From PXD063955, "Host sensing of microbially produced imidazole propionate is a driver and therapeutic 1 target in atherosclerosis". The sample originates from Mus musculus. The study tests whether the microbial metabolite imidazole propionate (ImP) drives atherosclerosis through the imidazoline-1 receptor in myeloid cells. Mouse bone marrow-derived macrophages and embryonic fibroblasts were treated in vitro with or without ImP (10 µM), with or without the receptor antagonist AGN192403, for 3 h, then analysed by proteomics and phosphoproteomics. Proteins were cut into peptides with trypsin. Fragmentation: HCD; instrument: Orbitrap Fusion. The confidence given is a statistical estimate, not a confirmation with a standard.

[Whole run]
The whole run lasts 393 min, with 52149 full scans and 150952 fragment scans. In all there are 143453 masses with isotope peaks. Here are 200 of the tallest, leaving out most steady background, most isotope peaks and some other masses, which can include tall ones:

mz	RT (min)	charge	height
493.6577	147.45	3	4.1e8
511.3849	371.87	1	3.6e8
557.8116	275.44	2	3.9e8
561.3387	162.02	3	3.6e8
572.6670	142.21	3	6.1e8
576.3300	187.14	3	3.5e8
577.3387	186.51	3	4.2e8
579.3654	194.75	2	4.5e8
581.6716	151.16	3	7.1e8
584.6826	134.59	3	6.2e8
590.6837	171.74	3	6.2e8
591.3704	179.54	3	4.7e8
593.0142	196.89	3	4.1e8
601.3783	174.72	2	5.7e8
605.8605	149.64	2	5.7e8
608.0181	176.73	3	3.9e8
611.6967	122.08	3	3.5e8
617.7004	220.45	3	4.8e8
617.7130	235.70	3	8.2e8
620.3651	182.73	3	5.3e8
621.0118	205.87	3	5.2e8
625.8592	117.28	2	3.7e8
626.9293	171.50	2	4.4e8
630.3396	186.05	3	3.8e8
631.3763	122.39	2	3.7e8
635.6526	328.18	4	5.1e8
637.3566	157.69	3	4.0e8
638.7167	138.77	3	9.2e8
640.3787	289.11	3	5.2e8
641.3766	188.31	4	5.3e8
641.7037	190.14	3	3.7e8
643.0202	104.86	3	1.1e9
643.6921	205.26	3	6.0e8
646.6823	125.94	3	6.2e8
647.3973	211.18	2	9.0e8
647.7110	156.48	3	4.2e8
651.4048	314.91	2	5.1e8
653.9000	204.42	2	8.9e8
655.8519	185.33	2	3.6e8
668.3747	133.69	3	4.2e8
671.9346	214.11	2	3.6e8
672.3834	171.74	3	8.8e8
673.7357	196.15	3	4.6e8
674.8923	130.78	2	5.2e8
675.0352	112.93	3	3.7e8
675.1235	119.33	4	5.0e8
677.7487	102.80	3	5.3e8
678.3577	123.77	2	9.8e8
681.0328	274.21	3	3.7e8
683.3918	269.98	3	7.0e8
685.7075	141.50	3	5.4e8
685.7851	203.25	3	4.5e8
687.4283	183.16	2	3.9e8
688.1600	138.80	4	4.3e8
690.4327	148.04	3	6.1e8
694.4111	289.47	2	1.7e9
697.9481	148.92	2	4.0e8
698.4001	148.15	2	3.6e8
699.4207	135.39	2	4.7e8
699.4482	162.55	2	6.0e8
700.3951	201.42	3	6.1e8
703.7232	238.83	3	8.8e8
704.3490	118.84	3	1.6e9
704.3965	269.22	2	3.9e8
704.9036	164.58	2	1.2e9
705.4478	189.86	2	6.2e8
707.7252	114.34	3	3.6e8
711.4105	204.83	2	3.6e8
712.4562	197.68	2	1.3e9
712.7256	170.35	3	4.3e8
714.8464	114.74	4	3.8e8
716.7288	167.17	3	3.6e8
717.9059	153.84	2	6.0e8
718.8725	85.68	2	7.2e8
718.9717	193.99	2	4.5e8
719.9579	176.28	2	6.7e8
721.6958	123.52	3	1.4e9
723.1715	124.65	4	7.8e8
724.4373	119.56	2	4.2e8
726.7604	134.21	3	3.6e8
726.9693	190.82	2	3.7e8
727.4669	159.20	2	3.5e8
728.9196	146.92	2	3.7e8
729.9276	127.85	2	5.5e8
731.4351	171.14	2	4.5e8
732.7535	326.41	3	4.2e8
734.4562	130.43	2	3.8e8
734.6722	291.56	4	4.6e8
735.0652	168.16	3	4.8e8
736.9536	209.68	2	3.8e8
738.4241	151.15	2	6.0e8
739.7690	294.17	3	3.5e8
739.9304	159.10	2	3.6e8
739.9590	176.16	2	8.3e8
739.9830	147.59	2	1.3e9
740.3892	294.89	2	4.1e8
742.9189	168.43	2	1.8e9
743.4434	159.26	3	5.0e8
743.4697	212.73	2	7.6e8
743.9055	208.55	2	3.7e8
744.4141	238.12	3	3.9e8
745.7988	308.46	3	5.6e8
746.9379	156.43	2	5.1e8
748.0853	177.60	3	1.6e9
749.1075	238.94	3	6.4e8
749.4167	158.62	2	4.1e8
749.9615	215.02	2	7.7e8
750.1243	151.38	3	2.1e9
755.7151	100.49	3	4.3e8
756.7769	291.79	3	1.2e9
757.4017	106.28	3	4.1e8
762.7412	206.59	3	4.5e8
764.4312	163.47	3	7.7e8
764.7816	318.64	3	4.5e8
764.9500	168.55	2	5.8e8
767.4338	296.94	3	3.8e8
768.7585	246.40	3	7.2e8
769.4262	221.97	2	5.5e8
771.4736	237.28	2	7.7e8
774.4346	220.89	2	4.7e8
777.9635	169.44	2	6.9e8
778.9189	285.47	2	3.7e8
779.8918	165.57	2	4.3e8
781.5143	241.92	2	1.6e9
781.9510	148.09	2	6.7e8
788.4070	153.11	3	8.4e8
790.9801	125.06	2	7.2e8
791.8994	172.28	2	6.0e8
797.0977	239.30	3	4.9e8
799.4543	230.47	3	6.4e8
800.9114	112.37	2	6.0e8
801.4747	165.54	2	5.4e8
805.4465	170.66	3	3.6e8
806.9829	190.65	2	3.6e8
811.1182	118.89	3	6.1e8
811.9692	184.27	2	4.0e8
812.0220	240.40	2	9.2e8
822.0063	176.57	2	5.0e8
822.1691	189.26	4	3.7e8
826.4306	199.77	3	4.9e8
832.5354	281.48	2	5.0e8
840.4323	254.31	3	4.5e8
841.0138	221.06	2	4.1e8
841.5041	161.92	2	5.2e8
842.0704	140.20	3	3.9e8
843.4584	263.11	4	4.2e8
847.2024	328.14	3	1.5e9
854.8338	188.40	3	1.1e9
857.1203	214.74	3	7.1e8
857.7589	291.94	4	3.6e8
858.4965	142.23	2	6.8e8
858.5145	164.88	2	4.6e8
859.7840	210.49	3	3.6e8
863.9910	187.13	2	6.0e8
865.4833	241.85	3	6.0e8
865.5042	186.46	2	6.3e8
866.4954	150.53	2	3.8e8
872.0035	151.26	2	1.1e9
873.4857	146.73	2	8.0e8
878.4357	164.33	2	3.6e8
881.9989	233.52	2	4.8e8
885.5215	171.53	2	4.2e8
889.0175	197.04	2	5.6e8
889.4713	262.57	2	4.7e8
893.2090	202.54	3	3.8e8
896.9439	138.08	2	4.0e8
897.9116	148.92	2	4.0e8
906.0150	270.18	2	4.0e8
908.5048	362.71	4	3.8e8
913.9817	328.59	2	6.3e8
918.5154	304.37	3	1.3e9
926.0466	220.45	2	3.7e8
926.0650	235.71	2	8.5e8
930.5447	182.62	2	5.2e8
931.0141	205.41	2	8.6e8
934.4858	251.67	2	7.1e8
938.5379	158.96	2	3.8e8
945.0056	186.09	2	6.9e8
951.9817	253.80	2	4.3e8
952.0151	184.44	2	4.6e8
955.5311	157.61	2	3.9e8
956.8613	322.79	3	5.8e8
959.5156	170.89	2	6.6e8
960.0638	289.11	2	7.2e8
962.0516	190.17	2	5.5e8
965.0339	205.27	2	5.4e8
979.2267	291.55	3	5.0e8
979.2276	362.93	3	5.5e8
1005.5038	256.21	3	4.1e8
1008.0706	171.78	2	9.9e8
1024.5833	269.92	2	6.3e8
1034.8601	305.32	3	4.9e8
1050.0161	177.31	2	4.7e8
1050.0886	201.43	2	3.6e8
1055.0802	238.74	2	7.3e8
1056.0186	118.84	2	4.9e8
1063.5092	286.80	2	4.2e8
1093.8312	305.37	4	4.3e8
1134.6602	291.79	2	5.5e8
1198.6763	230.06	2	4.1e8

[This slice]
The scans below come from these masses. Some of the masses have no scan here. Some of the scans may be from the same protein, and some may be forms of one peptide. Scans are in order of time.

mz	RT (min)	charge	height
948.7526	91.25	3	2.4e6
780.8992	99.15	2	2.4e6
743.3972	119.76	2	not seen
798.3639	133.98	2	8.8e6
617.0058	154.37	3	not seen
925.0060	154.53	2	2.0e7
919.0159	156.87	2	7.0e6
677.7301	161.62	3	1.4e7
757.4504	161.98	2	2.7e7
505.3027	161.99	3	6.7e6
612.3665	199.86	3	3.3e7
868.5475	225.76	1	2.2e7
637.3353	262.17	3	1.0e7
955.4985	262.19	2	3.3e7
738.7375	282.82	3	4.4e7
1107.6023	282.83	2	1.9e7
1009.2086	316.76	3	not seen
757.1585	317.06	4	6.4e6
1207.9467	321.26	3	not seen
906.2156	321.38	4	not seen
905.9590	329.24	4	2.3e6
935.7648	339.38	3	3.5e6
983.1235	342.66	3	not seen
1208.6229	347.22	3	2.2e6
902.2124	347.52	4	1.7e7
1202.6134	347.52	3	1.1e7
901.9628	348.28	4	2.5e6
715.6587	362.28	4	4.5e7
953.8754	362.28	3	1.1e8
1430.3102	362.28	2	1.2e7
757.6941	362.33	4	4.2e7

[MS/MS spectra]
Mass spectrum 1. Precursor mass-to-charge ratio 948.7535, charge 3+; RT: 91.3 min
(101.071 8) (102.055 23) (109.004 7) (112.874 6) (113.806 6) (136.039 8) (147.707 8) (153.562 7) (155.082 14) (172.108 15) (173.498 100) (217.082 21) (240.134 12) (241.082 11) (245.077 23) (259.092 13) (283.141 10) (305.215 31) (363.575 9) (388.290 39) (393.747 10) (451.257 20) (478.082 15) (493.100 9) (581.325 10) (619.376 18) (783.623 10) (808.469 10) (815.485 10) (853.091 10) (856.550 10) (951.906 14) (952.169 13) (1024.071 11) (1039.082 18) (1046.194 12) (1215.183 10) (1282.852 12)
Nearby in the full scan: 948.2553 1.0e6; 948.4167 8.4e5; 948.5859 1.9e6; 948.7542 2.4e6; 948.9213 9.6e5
Labelled peaks: none made
Top hit: no peptide assigned

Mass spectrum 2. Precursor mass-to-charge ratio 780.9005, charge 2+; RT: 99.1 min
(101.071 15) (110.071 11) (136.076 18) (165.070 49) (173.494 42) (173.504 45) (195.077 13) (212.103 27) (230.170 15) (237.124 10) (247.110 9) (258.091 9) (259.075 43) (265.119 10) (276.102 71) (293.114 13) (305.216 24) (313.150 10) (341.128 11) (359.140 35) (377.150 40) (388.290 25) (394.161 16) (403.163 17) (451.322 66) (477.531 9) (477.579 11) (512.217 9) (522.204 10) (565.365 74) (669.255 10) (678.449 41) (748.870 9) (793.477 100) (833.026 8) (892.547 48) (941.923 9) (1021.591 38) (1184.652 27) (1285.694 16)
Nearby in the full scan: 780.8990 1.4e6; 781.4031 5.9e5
Labelled peaks: y4 (793.477), y2 (565.365), b2 (276.102), y1 (451.322), y5 (892.547), b2-NH3 (259.075), y3 (678.449), b3 (377.150), y6 (1021.591), b3-H2O (359.140), y7 (1184.652), b2-CH4SO (212.103), tag ion (305.216), Y immonium (136.076), TYE internal (394.161), y8 (1285.694), Q immonium (101.071), YE internal (293.114), b4-H2O (522.204), b5 (669.255), TY internal (265.119), TY-CO internal (237.124), b3-CH4SO (313.150), TY-H2O internal (247.110), b2-H2O (258.091)
Top hit: M(ox)QTYEVDLNK(tmtpro) (99%)

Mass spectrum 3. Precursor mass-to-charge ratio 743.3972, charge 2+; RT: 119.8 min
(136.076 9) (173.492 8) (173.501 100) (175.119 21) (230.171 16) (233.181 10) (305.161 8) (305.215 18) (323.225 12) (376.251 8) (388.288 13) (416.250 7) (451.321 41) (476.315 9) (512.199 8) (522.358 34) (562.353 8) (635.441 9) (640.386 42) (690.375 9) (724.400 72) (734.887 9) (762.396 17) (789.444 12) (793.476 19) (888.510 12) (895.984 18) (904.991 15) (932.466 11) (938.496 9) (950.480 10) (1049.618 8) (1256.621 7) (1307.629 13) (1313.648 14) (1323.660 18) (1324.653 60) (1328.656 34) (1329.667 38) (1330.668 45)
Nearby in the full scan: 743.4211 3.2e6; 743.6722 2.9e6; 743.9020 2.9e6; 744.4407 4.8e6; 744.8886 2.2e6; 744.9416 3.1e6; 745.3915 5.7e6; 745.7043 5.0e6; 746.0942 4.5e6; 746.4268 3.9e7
Labelled peaks: y6 (724.400), y1 (175.119), tag ion (305.215), b4 (762.396), b6-H2O (932.466), b6 (950.480), y8 (938.496), p-NH3^2 (734.887), y2-NH3 (305.161)
Top hit: (tmtpro)-NEVDSTLTFR (90%)

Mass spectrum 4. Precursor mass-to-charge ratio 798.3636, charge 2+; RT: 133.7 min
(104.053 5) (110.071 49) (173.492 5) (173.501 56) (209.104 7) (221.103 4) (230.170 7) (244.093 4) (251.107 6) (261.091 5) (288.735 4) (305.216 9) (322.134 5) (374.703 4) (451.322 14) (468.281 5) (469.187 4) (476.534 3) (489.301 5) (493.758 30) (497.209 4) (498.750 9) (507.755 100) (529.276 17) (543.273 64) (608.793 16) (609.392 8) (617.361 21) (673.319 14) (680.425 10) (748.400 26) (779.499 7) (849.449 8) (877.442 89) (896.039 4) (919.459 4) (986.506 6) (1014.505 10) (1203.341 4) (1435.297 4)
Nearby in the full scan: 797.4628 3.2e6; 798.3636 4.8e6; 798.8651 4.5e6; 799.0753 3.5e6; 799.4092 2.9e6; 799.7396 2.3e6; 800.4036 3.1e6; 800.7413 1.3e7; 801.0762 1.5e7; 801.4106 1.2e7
Labelled peaks: b6^2 (507.755), b5 (877.442), b7^2 (543.273), H immonium (110.071), b4 (748.400), b3 (617.361), b8^2 (608.793), b9^2 (673.319), b6 (1014.505), b6-H2O^2 (498.750), tag ion (305.216), a5 (849.449), HA internal (209.104), y2 (251.107), a6 (986.506), M immonium (104.053), b2 (489.301), ME internal (261.091), MEHA internal (469.187)
Top hit: (tmtpro)-PSQMEHAMETM (99%)

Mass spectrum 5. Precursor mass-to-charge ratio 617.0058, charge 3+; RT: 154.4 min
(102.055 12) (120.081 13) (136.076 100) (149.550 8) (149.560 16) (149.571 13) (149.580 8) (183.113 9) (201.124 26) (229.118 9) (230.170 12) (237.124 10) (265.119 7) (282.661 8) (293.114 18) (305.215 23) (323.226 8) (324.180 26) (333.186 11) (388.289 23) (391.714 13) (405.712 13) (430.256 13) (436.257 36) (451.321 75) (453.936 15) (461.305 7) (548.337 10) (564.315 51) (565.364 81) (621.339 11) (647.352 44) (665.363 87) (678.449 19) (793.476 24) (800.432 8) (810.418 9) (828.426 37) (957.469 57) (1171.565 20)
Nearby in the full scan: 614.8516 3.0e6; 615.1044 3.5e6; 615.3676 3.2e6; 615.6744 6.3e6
Relative to scan 2, the neutral mass is about 288.21 Da heavier. Recurring here: that scan's y1, y2, y3 and y4. Moved by the same mass: scan 2's b2 to 564.315, b3 to 665.363, b5 to 957.469.
Labelled peaks: Y immonium (136.076), b3 (665.363), y2 (565.364), y1 (451.321), b5 (957.469), b2 (564.315), b3-H2O (647.352), b4 (828.426), b1 (436.257), EV-CO internal (201.124), y4 (793.476), tag ion (305.215), b7 (1171.565), y3 (678.449), YE internal (293.114), E immonium (102.055), y2-NH3 (548.337), TY-CO internal (237.124), EV internal (229.118), b4-H2O (810.418), a4 (800.432), TY internal (265.119)
Top hit: (tmtpro)-MQTYEVDLNK(tmtpro) (99%)

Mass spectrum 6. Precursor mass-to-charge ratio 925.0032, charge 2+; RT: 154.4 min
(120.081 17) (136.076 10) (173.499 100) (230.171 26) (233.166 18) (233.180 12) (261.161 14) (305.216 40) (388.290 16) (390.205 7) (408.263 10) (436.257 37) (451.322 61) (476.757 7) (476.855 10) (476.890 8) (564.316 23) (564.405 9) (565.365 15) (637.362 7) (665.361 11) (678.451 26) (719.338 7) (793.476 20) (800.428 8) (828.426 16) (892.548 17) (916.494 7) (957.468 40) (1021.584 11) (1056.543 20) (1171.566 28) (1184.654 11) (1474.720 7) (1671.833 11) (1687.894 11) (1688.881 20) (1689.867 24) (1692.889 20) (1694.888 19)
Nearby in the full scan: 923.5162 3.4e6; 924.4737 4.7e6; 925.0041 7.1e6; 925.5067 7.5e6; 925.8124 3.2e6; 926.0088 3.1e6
Same neutral mass as scan 5, at another charge and at about the same time. Shared peaks include scan 5's b3, b4, b5, b7, y1, y2, y3 and y4.
Labelled peaks: y1 (451.322), b5 (957.468), tag ion (305.216), b1 (436.257), b7 (1171.566), y3 (678.451), b2 (564.316), y4 (793.476), b6 (1056.543), y5 (892.548), b4 (828.426), y2 (565.365), y7 (1184.654), y6 (1021.584), b3 (665.361), a1 (408.263), Y immonium (136.076), a4 (800.428), p-NH3^2 (916.494), a3 (637.362)
Top hit: (tmtpro)-MQTYEVDLNK(tmtpro) (99%)

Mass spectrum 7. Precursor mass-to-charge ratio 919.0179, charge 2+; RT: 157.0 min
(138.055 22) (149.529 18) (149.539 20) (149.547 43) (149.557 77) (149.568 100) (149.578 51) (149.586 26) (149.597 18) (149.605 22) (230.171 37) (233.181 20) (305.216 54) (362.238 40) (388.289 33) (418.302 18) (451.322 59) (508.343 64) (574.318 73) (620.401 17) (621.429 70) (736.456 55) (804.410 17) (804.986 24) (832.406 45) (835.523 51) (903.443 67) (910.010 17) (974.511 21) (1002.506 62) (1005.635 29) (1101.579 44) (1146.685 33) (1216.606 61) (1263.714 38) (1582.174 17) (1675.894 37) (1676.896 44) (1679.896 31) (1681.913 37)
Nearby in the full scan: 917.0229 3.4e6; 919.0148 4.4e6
Labelled peaks: b3 (574.318), y3 (621.429), b6 (903.443), y2 (508.343), b7 (1002.506), b9 (1216.606), y1 (451.322), y4 (736.456), tag ion (305.216), y5 (835.523), b5 (832.406), b8 (1101.579), b1 (362.238), y9 (1263.714), y7 (1005.635), a7 (974.511), p-H2O^2 (910.010), a5 (804.410)
Top hit: (tmtpro)-GPDEEAVVDLGK(tmtpro) (99%)

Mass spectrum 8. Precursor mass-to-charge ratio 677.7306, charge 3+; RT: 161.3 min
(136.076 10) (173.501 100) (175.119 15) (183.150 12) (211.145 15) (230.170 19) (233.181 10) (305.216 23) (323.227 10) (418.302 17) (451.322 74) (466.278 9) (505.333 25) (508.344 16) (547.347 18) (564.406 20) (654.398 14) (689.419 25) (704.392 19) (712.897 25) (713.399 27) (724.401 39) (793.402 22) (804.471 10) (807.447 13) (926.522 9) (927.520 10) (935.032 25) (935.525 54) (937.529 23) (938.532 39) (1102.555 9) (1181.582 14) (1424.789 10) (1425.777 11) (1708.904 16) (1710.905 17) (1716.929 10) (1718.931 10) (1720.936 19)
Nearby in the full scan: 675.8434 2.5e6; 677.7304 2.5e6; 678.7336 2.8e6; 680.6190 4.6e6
Labelled peaks: y6 (724.401), tag ion (305.216), b4^2 (547.347), b1 (418.302), y1 (175.119), y10 (1181.582), b6^2 (654.398), y11^2 (807.447)
Top hit: (tmtpro)-IK(tmtpro)NEVDSTLTFR (90%)

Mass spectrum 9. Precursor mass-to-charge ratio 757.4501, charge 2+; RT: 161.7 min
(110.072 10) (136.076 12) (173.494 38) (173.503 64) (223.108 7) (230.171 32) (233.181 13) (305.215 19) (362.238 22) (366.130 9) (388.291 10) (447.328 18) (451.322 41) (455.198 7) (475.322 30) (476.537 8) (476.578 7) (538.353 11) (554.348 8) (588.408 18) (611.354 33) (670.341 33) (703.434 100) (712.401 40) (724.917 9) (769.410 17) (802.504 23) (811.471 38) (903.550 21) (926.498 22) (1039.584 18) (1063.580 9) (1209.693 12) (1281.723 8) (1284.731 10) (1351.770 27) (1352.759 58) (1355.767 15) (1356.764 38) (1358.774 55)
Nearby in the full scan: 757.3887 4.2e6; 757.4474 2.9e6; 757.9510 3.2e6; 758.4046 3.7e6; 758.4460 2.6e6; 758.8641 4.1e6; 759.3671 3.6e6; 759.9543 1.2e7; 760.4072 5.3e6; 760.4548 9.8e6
Labelled peaks: b4 (703.434), y1 (451.322), y3 (712.401), y4 (811.471), y2 (611.354), b2 (475.322), b5 (802.504), y5 (926.498), b1 (362.238), b6 (903.550), tag ion (305.215), a2 (447.328), b3 (588.408), y6 (1039.584), b7 (1063.580)
Top hit: (tmtpro)-GLLDVTC(cam)K(tmtpro) (99%)

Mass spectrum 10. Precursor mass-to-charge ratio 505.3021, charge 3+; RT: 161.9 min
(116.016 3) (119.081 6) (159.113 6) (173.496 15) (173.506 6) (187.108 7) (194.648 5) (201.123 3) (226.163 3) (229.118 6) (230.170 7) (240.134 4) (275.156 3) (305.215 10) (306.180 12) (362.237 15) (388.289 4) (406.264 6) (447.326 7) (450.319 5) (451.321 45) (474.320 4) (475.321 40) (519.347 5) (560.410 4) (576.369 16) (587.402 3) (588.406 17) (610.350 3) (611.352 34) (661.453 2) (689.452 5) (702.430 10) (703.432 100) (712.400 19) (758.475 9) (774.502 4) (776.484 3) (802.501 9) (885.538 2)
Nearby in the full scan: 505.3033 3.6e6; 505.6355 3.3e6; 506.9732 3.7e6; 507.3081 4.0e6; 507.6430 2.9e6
The same neutral mass as scan 9, in a different charge state and at about the same time. The peaks in common include scan 9's b1, b2, b3, b4, b5, y1, y2 and y3.
Labelled peaks: b4 (703.432), y1 (451.321), b2 (475.321), y2 (611.352), y3 (712.400), b3 (588.406), b1 (362.237), y2^2 (306.180), tag ion (305.215), b5 (802.501), a2 (447.326), LD internal (229.118), a3 (560.410), a5 (774.502), VT internal (201.123), y1^2 (226.163), b6-H2O (885.538)
Top hit: (tmtpro)-GLLDVTC(cam)K(tmtpro) (99%)

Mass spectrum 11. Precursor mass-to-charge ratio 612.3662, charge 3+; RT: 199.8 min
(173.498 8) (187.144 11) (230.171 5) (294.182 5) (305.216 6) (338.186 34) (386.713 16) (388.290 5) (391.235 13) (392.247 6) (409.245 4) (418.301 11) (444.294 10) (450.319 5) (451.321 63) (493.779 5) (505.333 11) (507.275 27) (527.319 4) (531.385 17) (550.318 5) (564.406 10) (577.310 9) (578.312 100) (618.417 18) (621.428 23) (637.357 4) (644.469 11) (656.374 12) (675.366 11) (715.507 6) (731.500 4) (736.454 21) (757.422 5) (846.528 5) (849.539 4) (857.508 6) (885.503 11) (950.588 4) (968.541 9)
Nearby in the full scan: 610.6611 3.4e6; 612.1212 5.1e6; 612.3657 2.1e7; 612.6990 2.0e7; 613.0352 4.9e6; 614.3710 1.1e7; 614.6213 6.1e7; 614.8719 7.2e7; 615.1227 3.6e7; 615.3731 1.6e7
Labelled peaks: b3 (578.312), y1 (451.321), b2 (507.275), y3 (621.428), y4 (736.454), b6 (885.503), b4 (675.366), y2 (564.406), b7-H2O (968.541), b1 (392.247), tag ion (305.216), a6 (857.508), a3 (550.318), y6 (950.588), PPLTLD internal (637.357), y5 (849.539), PPLT internal (409.245)
Top hit: (tmtpro)-SDAPPLTLDGIK(tmtpro) (99%)

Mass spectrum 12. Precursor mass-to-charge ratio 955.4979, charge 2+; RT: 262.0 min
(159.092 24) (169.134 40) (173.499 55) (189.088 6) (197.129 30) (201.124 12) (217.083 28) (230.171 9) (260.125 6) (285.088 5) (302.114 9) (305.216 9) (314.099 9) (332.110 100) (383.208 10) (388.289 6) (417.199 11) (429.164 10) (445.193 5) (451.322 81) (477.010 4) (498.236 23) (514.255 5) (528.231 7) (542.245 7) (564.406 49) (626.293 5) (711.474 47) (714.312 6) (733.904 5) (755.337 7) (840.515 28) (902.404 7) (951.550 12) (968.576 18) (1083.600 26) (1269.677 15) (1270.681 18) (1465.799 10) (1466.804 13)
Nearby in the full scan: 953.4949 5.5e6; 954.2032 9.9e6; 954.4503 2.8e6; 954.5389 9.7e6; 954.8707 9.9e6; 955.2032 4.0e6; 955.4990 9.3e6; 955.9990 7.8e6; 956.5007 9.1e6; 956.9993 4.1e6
Labelled peaks: b3 (332.110), y1 (451.322), y2 (564.406), y3 (711.474), PV-CO internal (169.134), PV internal (197.129), b2 (217.083), y4 (840.515), y6 (1083.600), W immonium (159.092), PVWD internal (498.236), y7+i (1270.681), y5 (968.576), y7 (1269.677), y9+i (1466.804), y5-NH3 (951.550), a4 (417.199), y9 (1465.799), PVW internal (383.208), b3-H2O (314.099), tag ion (305.216), WD internal (302.114), PVWDQE internal (755.337), b5 (542.245), a2 (189.088), a5 (514.255), PVWDQ internal (626.293), b4 (445.193)
Top hit: TDDIPVWDQEFLK(tmtpro) (99%)

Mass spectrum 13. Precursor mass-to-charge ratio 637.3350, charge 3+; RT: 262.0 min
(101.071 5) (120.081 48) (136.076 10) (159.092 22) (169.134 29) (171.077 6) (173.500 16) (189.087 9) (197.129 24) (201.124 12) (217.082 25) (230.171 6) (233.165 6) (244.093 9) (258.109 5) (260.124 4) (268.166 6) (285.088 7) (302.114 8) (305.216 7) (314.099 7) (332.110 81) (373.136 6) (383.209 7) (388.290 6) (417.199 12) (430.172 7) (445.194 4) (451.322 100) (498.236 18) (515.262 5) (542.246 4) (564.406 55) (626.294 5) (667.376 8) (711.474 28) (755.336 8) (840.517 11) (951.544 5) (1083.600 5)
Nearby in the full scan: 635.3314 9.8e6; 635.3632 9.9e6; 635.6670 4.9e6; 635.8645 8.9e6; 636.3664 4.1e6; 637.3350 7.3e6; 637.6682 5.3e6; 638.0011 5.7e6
The same neutral mass as scan 12, at another charge and at about the same time. The peaks in common include scan 12's b3, b4, b5, y1, y2, y3, y4 and y6.
Labelled peaks: y1 (451.322), b3 (332.110), y2 (564.406), F immonium (120.081), PV-CO internal (169.134), y3 (711.474), b2 (217.082), PV internal (197.129), W immonium (159.092), PVWD internal (498.236), a4 (417.199), y4 (840.517), DQ internal (244.093), a2 (189.087), PVWDQE internal (755.336), WD internal (302.114), PVW internal (383.209), b3-H2O (314.099), tag ion (305.216), WDQ internal (430.172), DQE internal (373.136), y6 (1083.600), PVWDQ internal (626.294), QE internal (258.109), y5-NH3 (951.544), Q immonium (101.071), b4 (445.194), b5 (542.246)
Top hit: TDDIPVWDQEFLK(tmtpro) (99%)

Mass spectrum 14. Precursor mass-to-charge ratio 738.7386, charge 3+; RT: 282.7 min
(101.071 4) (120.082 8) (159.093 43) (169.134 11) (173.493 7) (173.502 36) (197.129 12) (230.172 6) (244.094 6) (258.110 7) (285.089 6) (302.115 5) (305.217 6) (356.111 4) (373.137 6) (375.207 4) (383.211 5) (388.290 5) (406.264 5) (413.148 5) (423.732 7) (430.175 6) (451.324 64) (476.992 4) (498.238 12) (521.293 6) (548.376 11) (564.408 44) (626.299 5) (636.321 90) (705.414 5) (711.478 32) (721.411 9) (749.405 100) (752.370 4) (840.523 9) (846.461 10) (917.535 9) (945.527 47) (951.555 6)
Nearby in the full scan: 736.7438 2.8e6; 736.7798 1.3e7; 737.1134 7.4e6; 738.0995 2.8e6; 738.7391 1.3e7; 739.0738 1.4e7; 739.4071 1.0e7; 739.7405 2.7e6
Compared with scan 13, the neutral mass is about 304.21 Da heavier. Shared peaks include that scan's y1, y2, y3 and y4. Shifted by that mass: scan 13's b2 to 521.293, b3 to 636.321, b4 to 749.405, b5 to 846.461.
Labelled peaks: b4 (749.405), b3 (636.321), y1 (451.324), b6 (945.527), y2 (564.408), W immonium (159.093), y3 (711.478), PV internal (197.129), PVWD internal (498.238), PV-CO internal (169.134), b5 (846.461), y4 (840.523), a4 (721.411), a6 (917.535), F immonium (120.082), QE internal (258.110), DQE internal (373.137), DQ internal (244.094), b2 (521.293), WDQ internal (430.175), tag ion (305.217), y5-NH3 (951.555), WD internal (302.115), b1 (406.264), PVW internal (383.211), PVWDQ internal (626.299), Q immonium (101.071)
Top hit: (tmtpro)-TDDIPVWDQEFLK(tmtpro) (99%)

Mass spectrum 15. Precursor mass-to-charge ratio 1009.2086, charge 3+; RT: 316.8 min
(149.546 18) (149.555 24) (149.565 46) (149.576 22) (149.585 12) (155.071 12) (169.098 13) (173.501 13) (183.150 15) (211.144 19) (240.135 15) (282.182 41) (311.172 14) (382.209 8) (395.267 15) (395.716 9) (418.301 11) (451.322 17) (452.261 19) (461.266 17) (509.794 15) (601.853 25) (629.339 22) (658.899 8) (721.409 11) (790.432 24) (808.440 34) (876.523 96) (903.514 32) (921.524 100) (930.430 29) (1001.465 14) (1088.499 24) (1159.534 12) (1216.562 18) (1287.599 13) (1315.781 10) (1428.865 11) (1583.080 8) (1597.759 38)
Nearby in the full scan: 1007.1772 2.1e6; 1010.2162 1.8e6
Labelled peaks: b6 (921.524), PLA internal (282.182), y19 (1597.759), b5 (808.440), b6-H2O (903.514), y10 (930.430), b5-H2O (790.432), y12 (1088.499), y7 (629.339), IP internal (211.144), y14 (1216.562), b2-H2O (461.266), PAA internal (240.135), IP-CO internal (183.150), IPLA internal (395.267), PAAA internal (311.172), y11 (1001.465), y15 (1287.599), PA internal (169.098), y13 (1159.534), b4 (721.409), b11 (1428.865), b10 (1315.781), PAAAA internal (382.209)
Top hit: (tmtpro)-SSLESIPLALLPAAAAGASAGEDTAGAGPR (90%)

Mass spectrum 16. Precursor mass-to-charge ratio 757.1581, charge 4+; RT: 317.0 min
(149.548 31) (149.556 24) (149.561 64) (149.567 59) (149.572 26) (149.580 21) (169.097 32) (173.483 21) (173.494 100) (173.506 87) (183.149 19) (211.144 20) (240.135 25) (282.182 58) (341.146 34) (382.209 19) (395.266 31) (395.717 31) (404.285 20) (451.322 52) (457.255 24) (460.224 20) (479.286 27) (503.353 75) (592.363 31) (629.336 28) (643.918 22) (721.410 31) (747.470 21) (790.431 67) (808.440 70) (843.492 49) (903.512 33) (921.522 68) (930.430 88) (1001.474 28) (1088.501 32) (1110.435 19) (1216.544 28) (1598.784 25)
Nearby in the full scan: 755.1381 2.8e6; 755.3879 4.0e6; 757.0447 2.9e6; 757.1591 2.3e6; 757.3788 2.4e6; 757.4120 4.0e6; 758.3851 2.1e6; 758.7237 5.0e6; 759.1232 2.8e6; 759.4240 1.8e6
The same neutral mass as scan 15, in a different charge state and at about the same time. Shared peaks include that scan's b4, b5, b6, y7, y10, y11, y12 and y14.
Labelled peaks: y10 (930.430), b5 (808.440), b6 (921.522), b5-H2O (790.431), PLA internal (282.182), b6-H2O (903.512), y12 (1088.501), b3 (592.363), IPLA internal (395.266), b4 (721.410), y7 (629.336), y11 (1001.474), y14 (1216.544), b2 (479.286), PAA internal (240.135), y5 (457.255), PAAAA internal (382.209)
Top hit: (tmtpro)-SSLESIPLALLPAAAAGASAGEDTAGAGPR (90%)

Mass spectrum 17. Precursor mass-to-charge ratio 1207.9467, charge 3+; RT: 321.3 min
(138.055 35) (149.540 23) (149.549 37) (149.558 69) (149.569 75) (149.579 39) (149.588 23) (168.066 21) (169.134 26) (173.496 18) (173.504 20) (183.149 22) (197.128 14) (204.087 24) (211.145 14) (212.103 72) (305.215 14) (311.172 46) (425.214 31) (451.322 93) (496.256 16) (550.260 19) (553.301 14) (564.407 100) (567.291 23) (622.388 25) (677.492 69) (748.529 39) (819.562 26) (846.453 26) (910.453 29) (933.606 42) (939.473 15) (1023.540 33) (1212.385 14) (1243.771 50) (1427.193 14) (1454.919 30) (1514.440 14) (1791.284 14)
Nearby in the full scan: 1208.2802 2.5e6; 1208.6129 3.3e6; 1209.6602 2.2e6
Labelled peaks: y2 (564.407), y1 (451.322), y3 (677.492), y9 (1243.771), PNV internal (311.172), y6 (933.606), y4 (748.529), b6 (1023.540), PNVN internal (425.214), b5 (910.453), b5-CH4SO (846.453), y5 (819.562), y9^2 (622.388), PNVNAA internal (567.291), PNVNA internal (496.256), b2 (553.301), tag ion (305.215)
Top hit: (tmtpro)-TM(ox)LEDLGMDDEGDDDPVPLPNVNAAILK(tmtpro) (90%)

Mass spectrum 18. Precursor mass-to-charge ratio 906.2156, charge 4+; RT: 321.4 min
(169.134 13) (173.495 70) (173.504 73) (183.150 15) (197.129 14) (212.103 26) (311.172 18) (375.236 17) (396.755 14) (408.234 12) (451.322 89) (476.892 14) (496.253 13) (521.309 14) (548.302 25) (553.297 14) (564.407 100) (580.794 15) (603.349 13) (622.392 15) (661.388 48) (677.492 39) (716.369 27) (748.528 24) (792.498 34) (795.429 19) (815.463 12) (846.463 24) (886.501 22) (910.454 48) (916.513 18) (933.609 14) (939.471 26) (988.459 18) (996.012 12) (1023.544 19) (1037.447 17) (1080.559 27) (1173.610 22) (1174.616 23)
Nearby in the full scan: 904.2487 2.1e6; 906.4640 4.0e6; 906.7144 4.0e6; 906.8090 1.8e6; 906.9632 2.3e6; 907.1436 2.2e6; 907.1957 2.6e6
The same neutral mass as scan 17, in a different charge state and at about the same time. The peaks in common include scan 17's b5, b6, y1, y2, y3, y4, y6 and y9^2.
Labelled peaks: y2 (564.407), y1 (451.322), b5 (910.454), y3 (677.492), b7 (1080.559), y4 (748.528), b6 (1023.544), b4 (795.429), PNV internal (311.172), y9^2 (622.392), b2 (553.297), y6 (933.609), PLPNV internal (521.309), PNVNA internal (496.253)
Top hit: (tmtpro)-TM(ox)LEDLGMDDEGDDDPVPLPNVNAAILK(tmtpro) (55%); (tmtpro)-TM(ox)LEDLGMDNEGDDDPVPLPNVNAAILK(tmtpro) at M+1 (35%)
The evidence is split between these peptides.

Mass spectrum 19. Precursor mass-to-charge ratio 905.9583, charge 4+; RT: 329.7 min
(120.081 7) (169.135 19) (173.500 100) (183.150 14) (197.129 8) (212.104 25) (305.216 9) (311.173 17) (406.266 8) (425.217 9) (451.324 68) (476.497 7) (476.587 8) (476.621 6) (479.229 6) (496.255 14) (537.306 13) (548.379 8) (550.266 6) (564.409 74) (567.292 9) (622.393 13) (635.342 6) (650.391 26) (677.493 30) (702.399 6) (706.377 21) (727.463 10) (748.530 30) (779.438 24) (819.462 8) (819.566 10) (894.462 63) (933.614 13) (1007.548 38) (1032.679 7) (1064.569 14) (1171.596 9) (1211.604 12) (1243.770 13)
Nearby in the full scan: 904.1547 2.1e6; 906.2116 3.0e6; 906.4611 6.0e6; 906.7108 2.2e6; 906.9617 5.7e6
Labelled peaks: y2 (564.409), y1 (451.324), b5 (894.462), b6 (1007.548), y3 (677.493), y4 (748.530), b3 (650.391), PN internal (212.104), b4 (779.438), PV-CO internal (169.135), PNV internal (311.173), PNVNA internal (496.255), b7 (1064.569), y9^2 (622.393), b2 (537.306), y6 (933.614), y9 (1243.770), b8 (1211.604), y5 (819.566), y11^2 (727.463), tag ion (305.216), PNVNAA internal (567.292), PNVN internal (425.217), PV internal (197.129), b1 (406.266), y7 (1032.679)
Top hit: (tmtpro)-TMLEDLGM(ox)DNEGDDDPVPLPNVNAAILK(tmtpro) (90%)

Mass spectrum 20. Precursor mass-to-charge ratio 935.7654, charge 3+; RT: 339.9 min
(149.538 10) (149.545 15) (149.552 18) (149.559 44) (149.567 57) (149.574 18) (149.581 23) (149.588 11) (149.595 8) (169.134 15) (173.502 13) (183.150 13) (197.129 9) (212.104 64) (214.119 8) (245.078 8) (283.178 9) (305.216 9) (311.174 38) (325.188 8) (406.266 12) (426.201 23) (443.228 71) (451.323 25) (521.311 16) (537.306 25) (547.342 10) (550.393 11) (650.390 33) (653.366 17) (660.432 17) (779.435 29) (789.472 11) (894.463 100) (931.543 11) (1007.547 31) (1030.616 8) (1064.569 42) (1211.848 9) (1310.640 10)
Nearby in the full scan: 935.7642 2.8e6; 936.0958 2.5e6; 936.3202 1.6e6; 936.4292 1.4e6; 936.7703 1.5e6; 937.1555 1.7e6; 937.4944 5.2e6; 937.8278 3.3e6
Labelled peaks: b5 (894.463), y4 (443.228), PN internal (212.104), b7 (1064.569), PNV internal (311.174), b3 (650.390), b6 (1007.547), b4 (779.435), b2 (537.306), y4-NH3 (426.201), y6 (653.366), PLPNV internal (521.311), PV-CO internal (169.134), b1 (406.266), b9 (1310.640), tag ion (305.216), PV internal (197.129), y2-H2O (214.119), ED internal (245.078), LPN internal (325.188)
Top hit: (tmtpro)-TMLEDLGMDDEGDDDPVPLPNVN (90%)

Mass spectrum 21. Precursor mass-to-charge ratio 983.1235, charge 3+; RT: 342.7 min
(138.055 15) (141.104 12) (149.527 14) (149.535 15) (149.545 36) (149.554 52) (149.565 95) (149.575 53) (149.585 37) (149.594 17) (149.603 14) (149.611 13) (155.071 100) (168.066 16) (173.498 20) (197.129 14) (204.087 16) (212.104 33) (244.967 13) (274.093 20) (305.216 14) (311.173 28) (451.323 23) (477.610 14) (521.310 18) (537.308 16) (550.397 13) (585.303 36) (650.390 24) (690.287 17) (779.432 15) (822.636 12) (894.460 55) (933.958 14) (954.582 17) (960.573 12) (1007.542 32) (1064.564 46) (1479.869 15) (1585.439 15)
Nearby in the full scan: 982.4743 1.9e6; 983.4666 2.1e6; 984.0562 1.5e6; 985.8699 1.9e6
Against scan 20, the neutral mass is about 142.07 Da heavier. Recurring here: that scan's b2, b3, b4, b5, b6 and b7. Shifted by that mass: scan 20's y4 to 585.303 (y6 here).
Labelled peaks: b5 (894.460), b7 (1064.564), y6 (585.303), b6 (1007.542), PNV internal (311.173), b3 (650.390), PLPNV internal (521.310), b2 (537.308), b4 (779.432), tag ion (305.216)
Top hit: (tmtpro)-TMLEDLGMDDEGDDDPVPLPNVNAA (90%)

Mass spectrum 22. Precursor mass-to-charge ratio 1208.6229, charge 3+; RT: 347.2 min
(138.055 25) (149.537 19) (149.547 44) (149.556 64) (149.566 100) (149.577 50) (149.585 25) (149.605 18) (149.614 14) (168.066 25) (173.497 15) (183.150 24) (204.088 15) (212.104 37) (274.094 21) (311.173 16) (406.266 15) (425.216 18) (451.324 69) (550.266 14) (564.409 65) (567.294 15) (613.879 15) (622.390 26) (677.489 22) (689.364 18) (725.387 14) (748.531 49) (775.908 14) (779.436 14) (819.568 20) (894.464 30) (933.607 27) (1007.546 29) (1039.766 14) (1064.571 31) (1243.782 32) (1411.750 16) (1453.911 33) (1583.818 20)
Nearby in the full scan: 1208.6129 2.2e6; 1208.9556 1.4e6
Labelled peaks: y1 (451.324), y2 (564.409), y4 (748.531), PN internal (212.104), y11 (1453.911), y9 (1243.782), b7 (1064.571), b5 (894.464), b6 (1007.546), y6 (933.607), y9^2 (622.390), y3 (677.489), y5 (819.568), PNVN internal (425.216), PNV internal (311.173), PNVNAA internal (567.294), b1 (406.266), y9-NH3^2 (613.879), b4 (779.436)
Top hit: (tmtpro)-TMLEDLGM(ox)DNEGDDDPVPLPNVNAAILK(tmtpro) at M+3 (85%)

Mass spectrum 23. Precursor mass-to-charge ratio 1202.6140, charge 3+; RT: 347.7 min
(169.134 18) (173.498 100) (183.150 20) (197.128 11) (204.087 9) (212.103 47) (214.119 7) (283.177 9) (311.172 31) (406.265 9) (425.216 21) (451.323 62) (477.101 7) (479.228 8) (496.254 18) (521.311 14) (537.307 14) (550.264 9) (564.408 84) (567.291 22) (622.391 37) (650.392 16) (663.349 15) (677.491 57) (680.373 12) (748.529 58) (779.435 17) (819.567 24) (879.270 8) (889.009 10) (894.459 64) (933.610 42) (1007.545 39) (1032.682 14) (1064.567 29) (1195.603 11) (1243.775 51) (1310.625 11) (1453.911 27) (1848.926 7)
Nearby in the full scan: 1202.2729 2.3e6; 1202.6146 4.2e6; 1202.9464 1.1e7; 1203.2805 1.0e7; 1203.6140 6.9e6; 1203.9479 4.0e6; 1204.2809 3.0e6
Against scan 17, the neutral mass is about 16.00 Da lighter. The peaks in common include scan 17's y1, y2, y3, y4, y5, y6, y9 and y9^2. Moved by the same mass: scan 17's b2 to 537.307, b5 to 894.459, b6 to 1007.545.
Labelled peaks: y2 (564.408), b5 (894.459), y1 (451.323), y4 (748.529), y3 (677.491), y9 (1243.775), PN internal (212.103), y6 (933.610), b6 (1007.545), y9^2 (622.391), PNV internal (311.172), b7 (1064.567), y11 (1453.911), y5 (819.567), PNVNAA internal (567.291), PNVN internal (425.216), PNVNA internal (496.254), PV-CO internal (169.134), b4 (779.435), b3 (650.392), y7 (1032.682), b2 (537.307), PLPNV internal (521.311), PV internal (197.128), b8 (1195.603), b9 (1310.625), b1 (406.265), NV internal (214.119)
Top hit: (tmtpro)-TMLEDLGMDDEGDDDPVPLPNVNAAILK(tmtpro) (99%)

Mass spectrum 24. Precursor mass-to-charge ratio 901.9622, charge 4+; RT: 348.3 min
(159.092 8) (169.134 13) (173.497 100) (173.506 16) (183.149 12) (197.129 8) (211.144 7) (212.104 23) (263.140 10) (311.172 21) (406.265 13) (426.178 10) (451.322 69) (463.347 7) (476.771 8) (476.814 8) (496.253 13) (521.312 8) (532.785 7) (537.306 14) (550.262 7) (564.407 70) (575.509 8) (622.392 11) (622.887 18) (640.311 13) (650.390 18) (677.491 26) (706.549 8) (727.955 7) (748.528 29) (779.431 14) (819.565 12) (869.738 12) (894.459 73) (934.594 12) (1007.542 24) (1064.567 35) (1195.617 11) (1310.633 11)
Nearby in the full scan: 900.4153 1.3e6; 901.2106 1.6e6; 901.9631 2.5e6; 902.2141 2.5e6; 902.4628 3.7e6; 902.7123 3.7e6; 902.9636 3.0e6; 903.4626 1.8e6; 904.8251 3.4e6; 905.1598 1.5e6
Against scan 19, this peptide measures about 15.98 Da lighter. The peaks in common include scan 19's b6, b7, y1, y2, y3, y4, y5 and y9^2. Moved by the same mass: scan 19's b8 to 1195.617.
Labelled peaks: b5 (894.459), y2 (564.407), y1 (451.322), b7 (1064.567), y4 (748.528), y3 (677.491), b6 (1007.542), PN internal (212.104), PNV internal (311.172), b3 (650.390), b2 (537.306), b4 (779.431), b1 (406.265), PV-CO internal (169.134), PNVNA internal (496.253), y5 (819.565), PL-CO internal (183.149), y9^2 (622.392), b8 (1195.617), b9 (1310.633), PLPNV internal (521.312), PV internal (197.129), PL internal (211.144)
Top hit: (tmtpro)-TMLEDLGMDNEGDDDPVPLPNVNAAILK(tmtpro) (99%)

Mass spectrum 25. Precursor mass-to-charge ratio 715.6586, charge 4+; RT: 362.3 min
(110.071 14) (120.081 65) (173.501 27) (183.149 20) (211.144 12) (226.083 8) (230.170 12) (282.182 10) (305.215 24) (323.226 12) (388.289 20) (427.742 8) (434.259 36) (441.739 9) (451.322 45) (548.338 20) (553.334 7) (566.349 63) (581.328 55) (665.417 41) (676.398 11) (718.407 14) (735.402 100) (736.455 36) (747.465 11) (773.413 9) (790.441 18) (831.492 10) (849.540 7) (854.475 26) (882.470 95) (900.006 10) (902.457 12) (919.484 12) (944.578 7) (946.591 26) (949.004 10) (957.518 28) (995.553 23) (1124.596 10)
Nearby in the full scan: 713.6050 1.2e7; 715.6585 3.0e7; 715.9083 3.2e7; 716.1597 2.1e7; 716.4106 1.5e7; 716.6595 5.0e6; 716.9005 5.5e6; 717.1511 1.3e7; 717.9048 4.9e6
Labelled peaks: b4 (735.402), b5 (882.470), F immonium (120.081), y2 (566.349), b2 (581.328), y1 (451.322), y3 (665.417), b1 (434.259), y4 (736.455), b11^2 (957.518), y6 (946.591), a5 (854.475), tag ion (305.215), b6 (995.553), y2-H2O (548.338), PL-CO internal (183.149), NQK(tmtpro)D internal (790.441), PL internal (211.144), QK(tmtpro)D internal (676.398), y8^2 (747.465), PLA internal (282.182), b10^2 (900.006), b7 (1124.596), b11-NH3^2 (949.004), a2 (553.334), y5 (849.540)
Top hit: (tmtpro)-EFPGFLENQK(tmtpro)DPLAVDK(tmtpro) (99%)

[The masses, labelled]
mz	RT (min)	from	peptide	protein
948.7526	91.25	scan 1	unlabelled	-
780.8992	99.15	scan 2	M(ox)QTYEVDLNK(tmtpro)	Sdhb
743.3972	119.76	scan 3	(tmtpro)-NEVDSTLTFR	Sdhb
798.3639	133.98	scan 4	(tmtpro)-PSQMEHAMETM	S100a10
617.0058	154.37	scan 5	(tmtpro)-MQTYEVDLNK(tmtpro)	Sdhb
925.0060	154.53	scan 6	(tmtpro)-MQTYEVDLNK(tmtpro)	Sdhb
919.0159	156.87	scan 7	(tmtpro)-GPDEEAVVDLGK(tmtpro)	Slc4a7
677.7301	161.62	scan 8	(tmtpro)-IK(tmtpro)NEVDSTLTFR	Sdhb
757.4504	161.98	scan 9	(tmtpro)-GLLDVTC(cam)K(tmtpro)	Skp1
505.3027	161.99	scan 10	(tmtpro)-GLLDVTC(cam)K(tmtpro)	Skp1
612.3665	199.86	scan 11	(tmtpro)-SDAPPLTLDGIK(tmtpro)	Ndufab1
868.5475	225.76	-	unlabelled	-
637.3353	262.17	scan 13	TDDIPVWDQEFLK(tmtpro)	Skp1
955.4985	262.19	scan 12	TDDIPVWDQEFLK(tmtpro)	Skp1
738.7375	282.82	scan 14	(tmtpro)-TDDIPVWDQEFLK(tmtpro)	Skp1
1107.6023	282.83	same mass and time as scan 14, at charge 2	(tmtpro)-TDDIPVWDQEFLK(tmtpro)	Skp1
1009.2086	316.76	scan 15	(tmtpro)-SSLESIPLALLPAAAAGASAGEDTAGAGPR	Exoc8
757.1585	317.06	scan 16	(tmtpro)-SSLESIPLALLPAAAAGASAGEDTAGAGPR	Exoc8
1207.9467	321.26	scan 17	(tmtpro)-TM(ox)LEDLGMDDEGDDDPVPLPNVNAAILK(tmtpro)	Skp1
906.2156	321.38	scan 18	(tmtpro)-TM(ox)LEDLGMDDEGDDDPVPLPNVNAAILK(tmtpro) (uncertain)	Skp1, if the peptide is right
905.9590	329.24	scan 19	(tmtpro)-TMLEDLGM(ox)DNEGDDDPVPLPNVNAAILK(tmtpro)	a variant or close relative of Skp1
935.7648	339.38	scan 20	(tmtpro)-TMLEDLGMDDEGDDDPVPLPNVN	Skp1
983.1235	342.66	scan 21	(tmtpro)-TMLEDLGMDDEGDDDPVPLPNVNAA	Skp1
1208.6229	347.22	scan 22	(tmtpro)-TMLEDLGM(ox)DNEGDDDPVPLPNVNAAILK(tmtpro) at M+3	a variant or close relative of Skp1
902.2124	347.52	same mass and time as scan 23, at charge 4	(tmtpro)-TMLEDLGMDDEGDDDPVPLPNVNAAILK(tmtpro)	Skp1
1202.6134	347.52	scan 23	(tmtpro)-TMLEDLGMDDEGDDDPVPLPNVNAAILK(tmtpro)	Skp1
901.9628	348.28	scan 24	(tmtpro)-TMLEDLGMDNEGDDDPVPLPNVNAAILK(tmtpro)	a variant or close relative of Skp1
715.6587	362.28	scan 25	(tmtpro)-EFPGFLENQK(tmtpro)DPLAVDK(tmtpro)	S100a10
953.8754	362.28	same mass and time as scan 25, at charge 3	(tmtpro)-EFPGFLENQK(tmtpro)DPLAVDK(tmtpro)	S100a10
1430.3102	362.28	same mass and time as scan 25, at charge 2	(tmtpro)-EFPGFLENQK(tmtpro)DPLAVDK(tmtpro)	S100a10
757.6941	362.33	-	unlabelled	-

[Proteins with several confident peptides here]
- Scans 2, 3, 5, 6 and 8: 3 peptides of Succinate dehydrogenase [ubiquinone] iron-sulfur subunit, mitochondrial (Sdhb, Q9CQA3). These scans cover residues 60-69 and 81-92 of its 282 residues.
- Scans 4 and 25: 2 peptides of Protein S100-A10 (S100a10, P08207). These scans cover residues 2-12 and 38-54 of its 97 residues.
- Scans 9, 10, 12, 13, 14, 17, 19, 20, 21, 22, 23 and 24: 6 peptides of S-phase kinase-associated protein 1 (Skp1, Q9WTX5) or of its close relatives. Scan 18 may belong here too.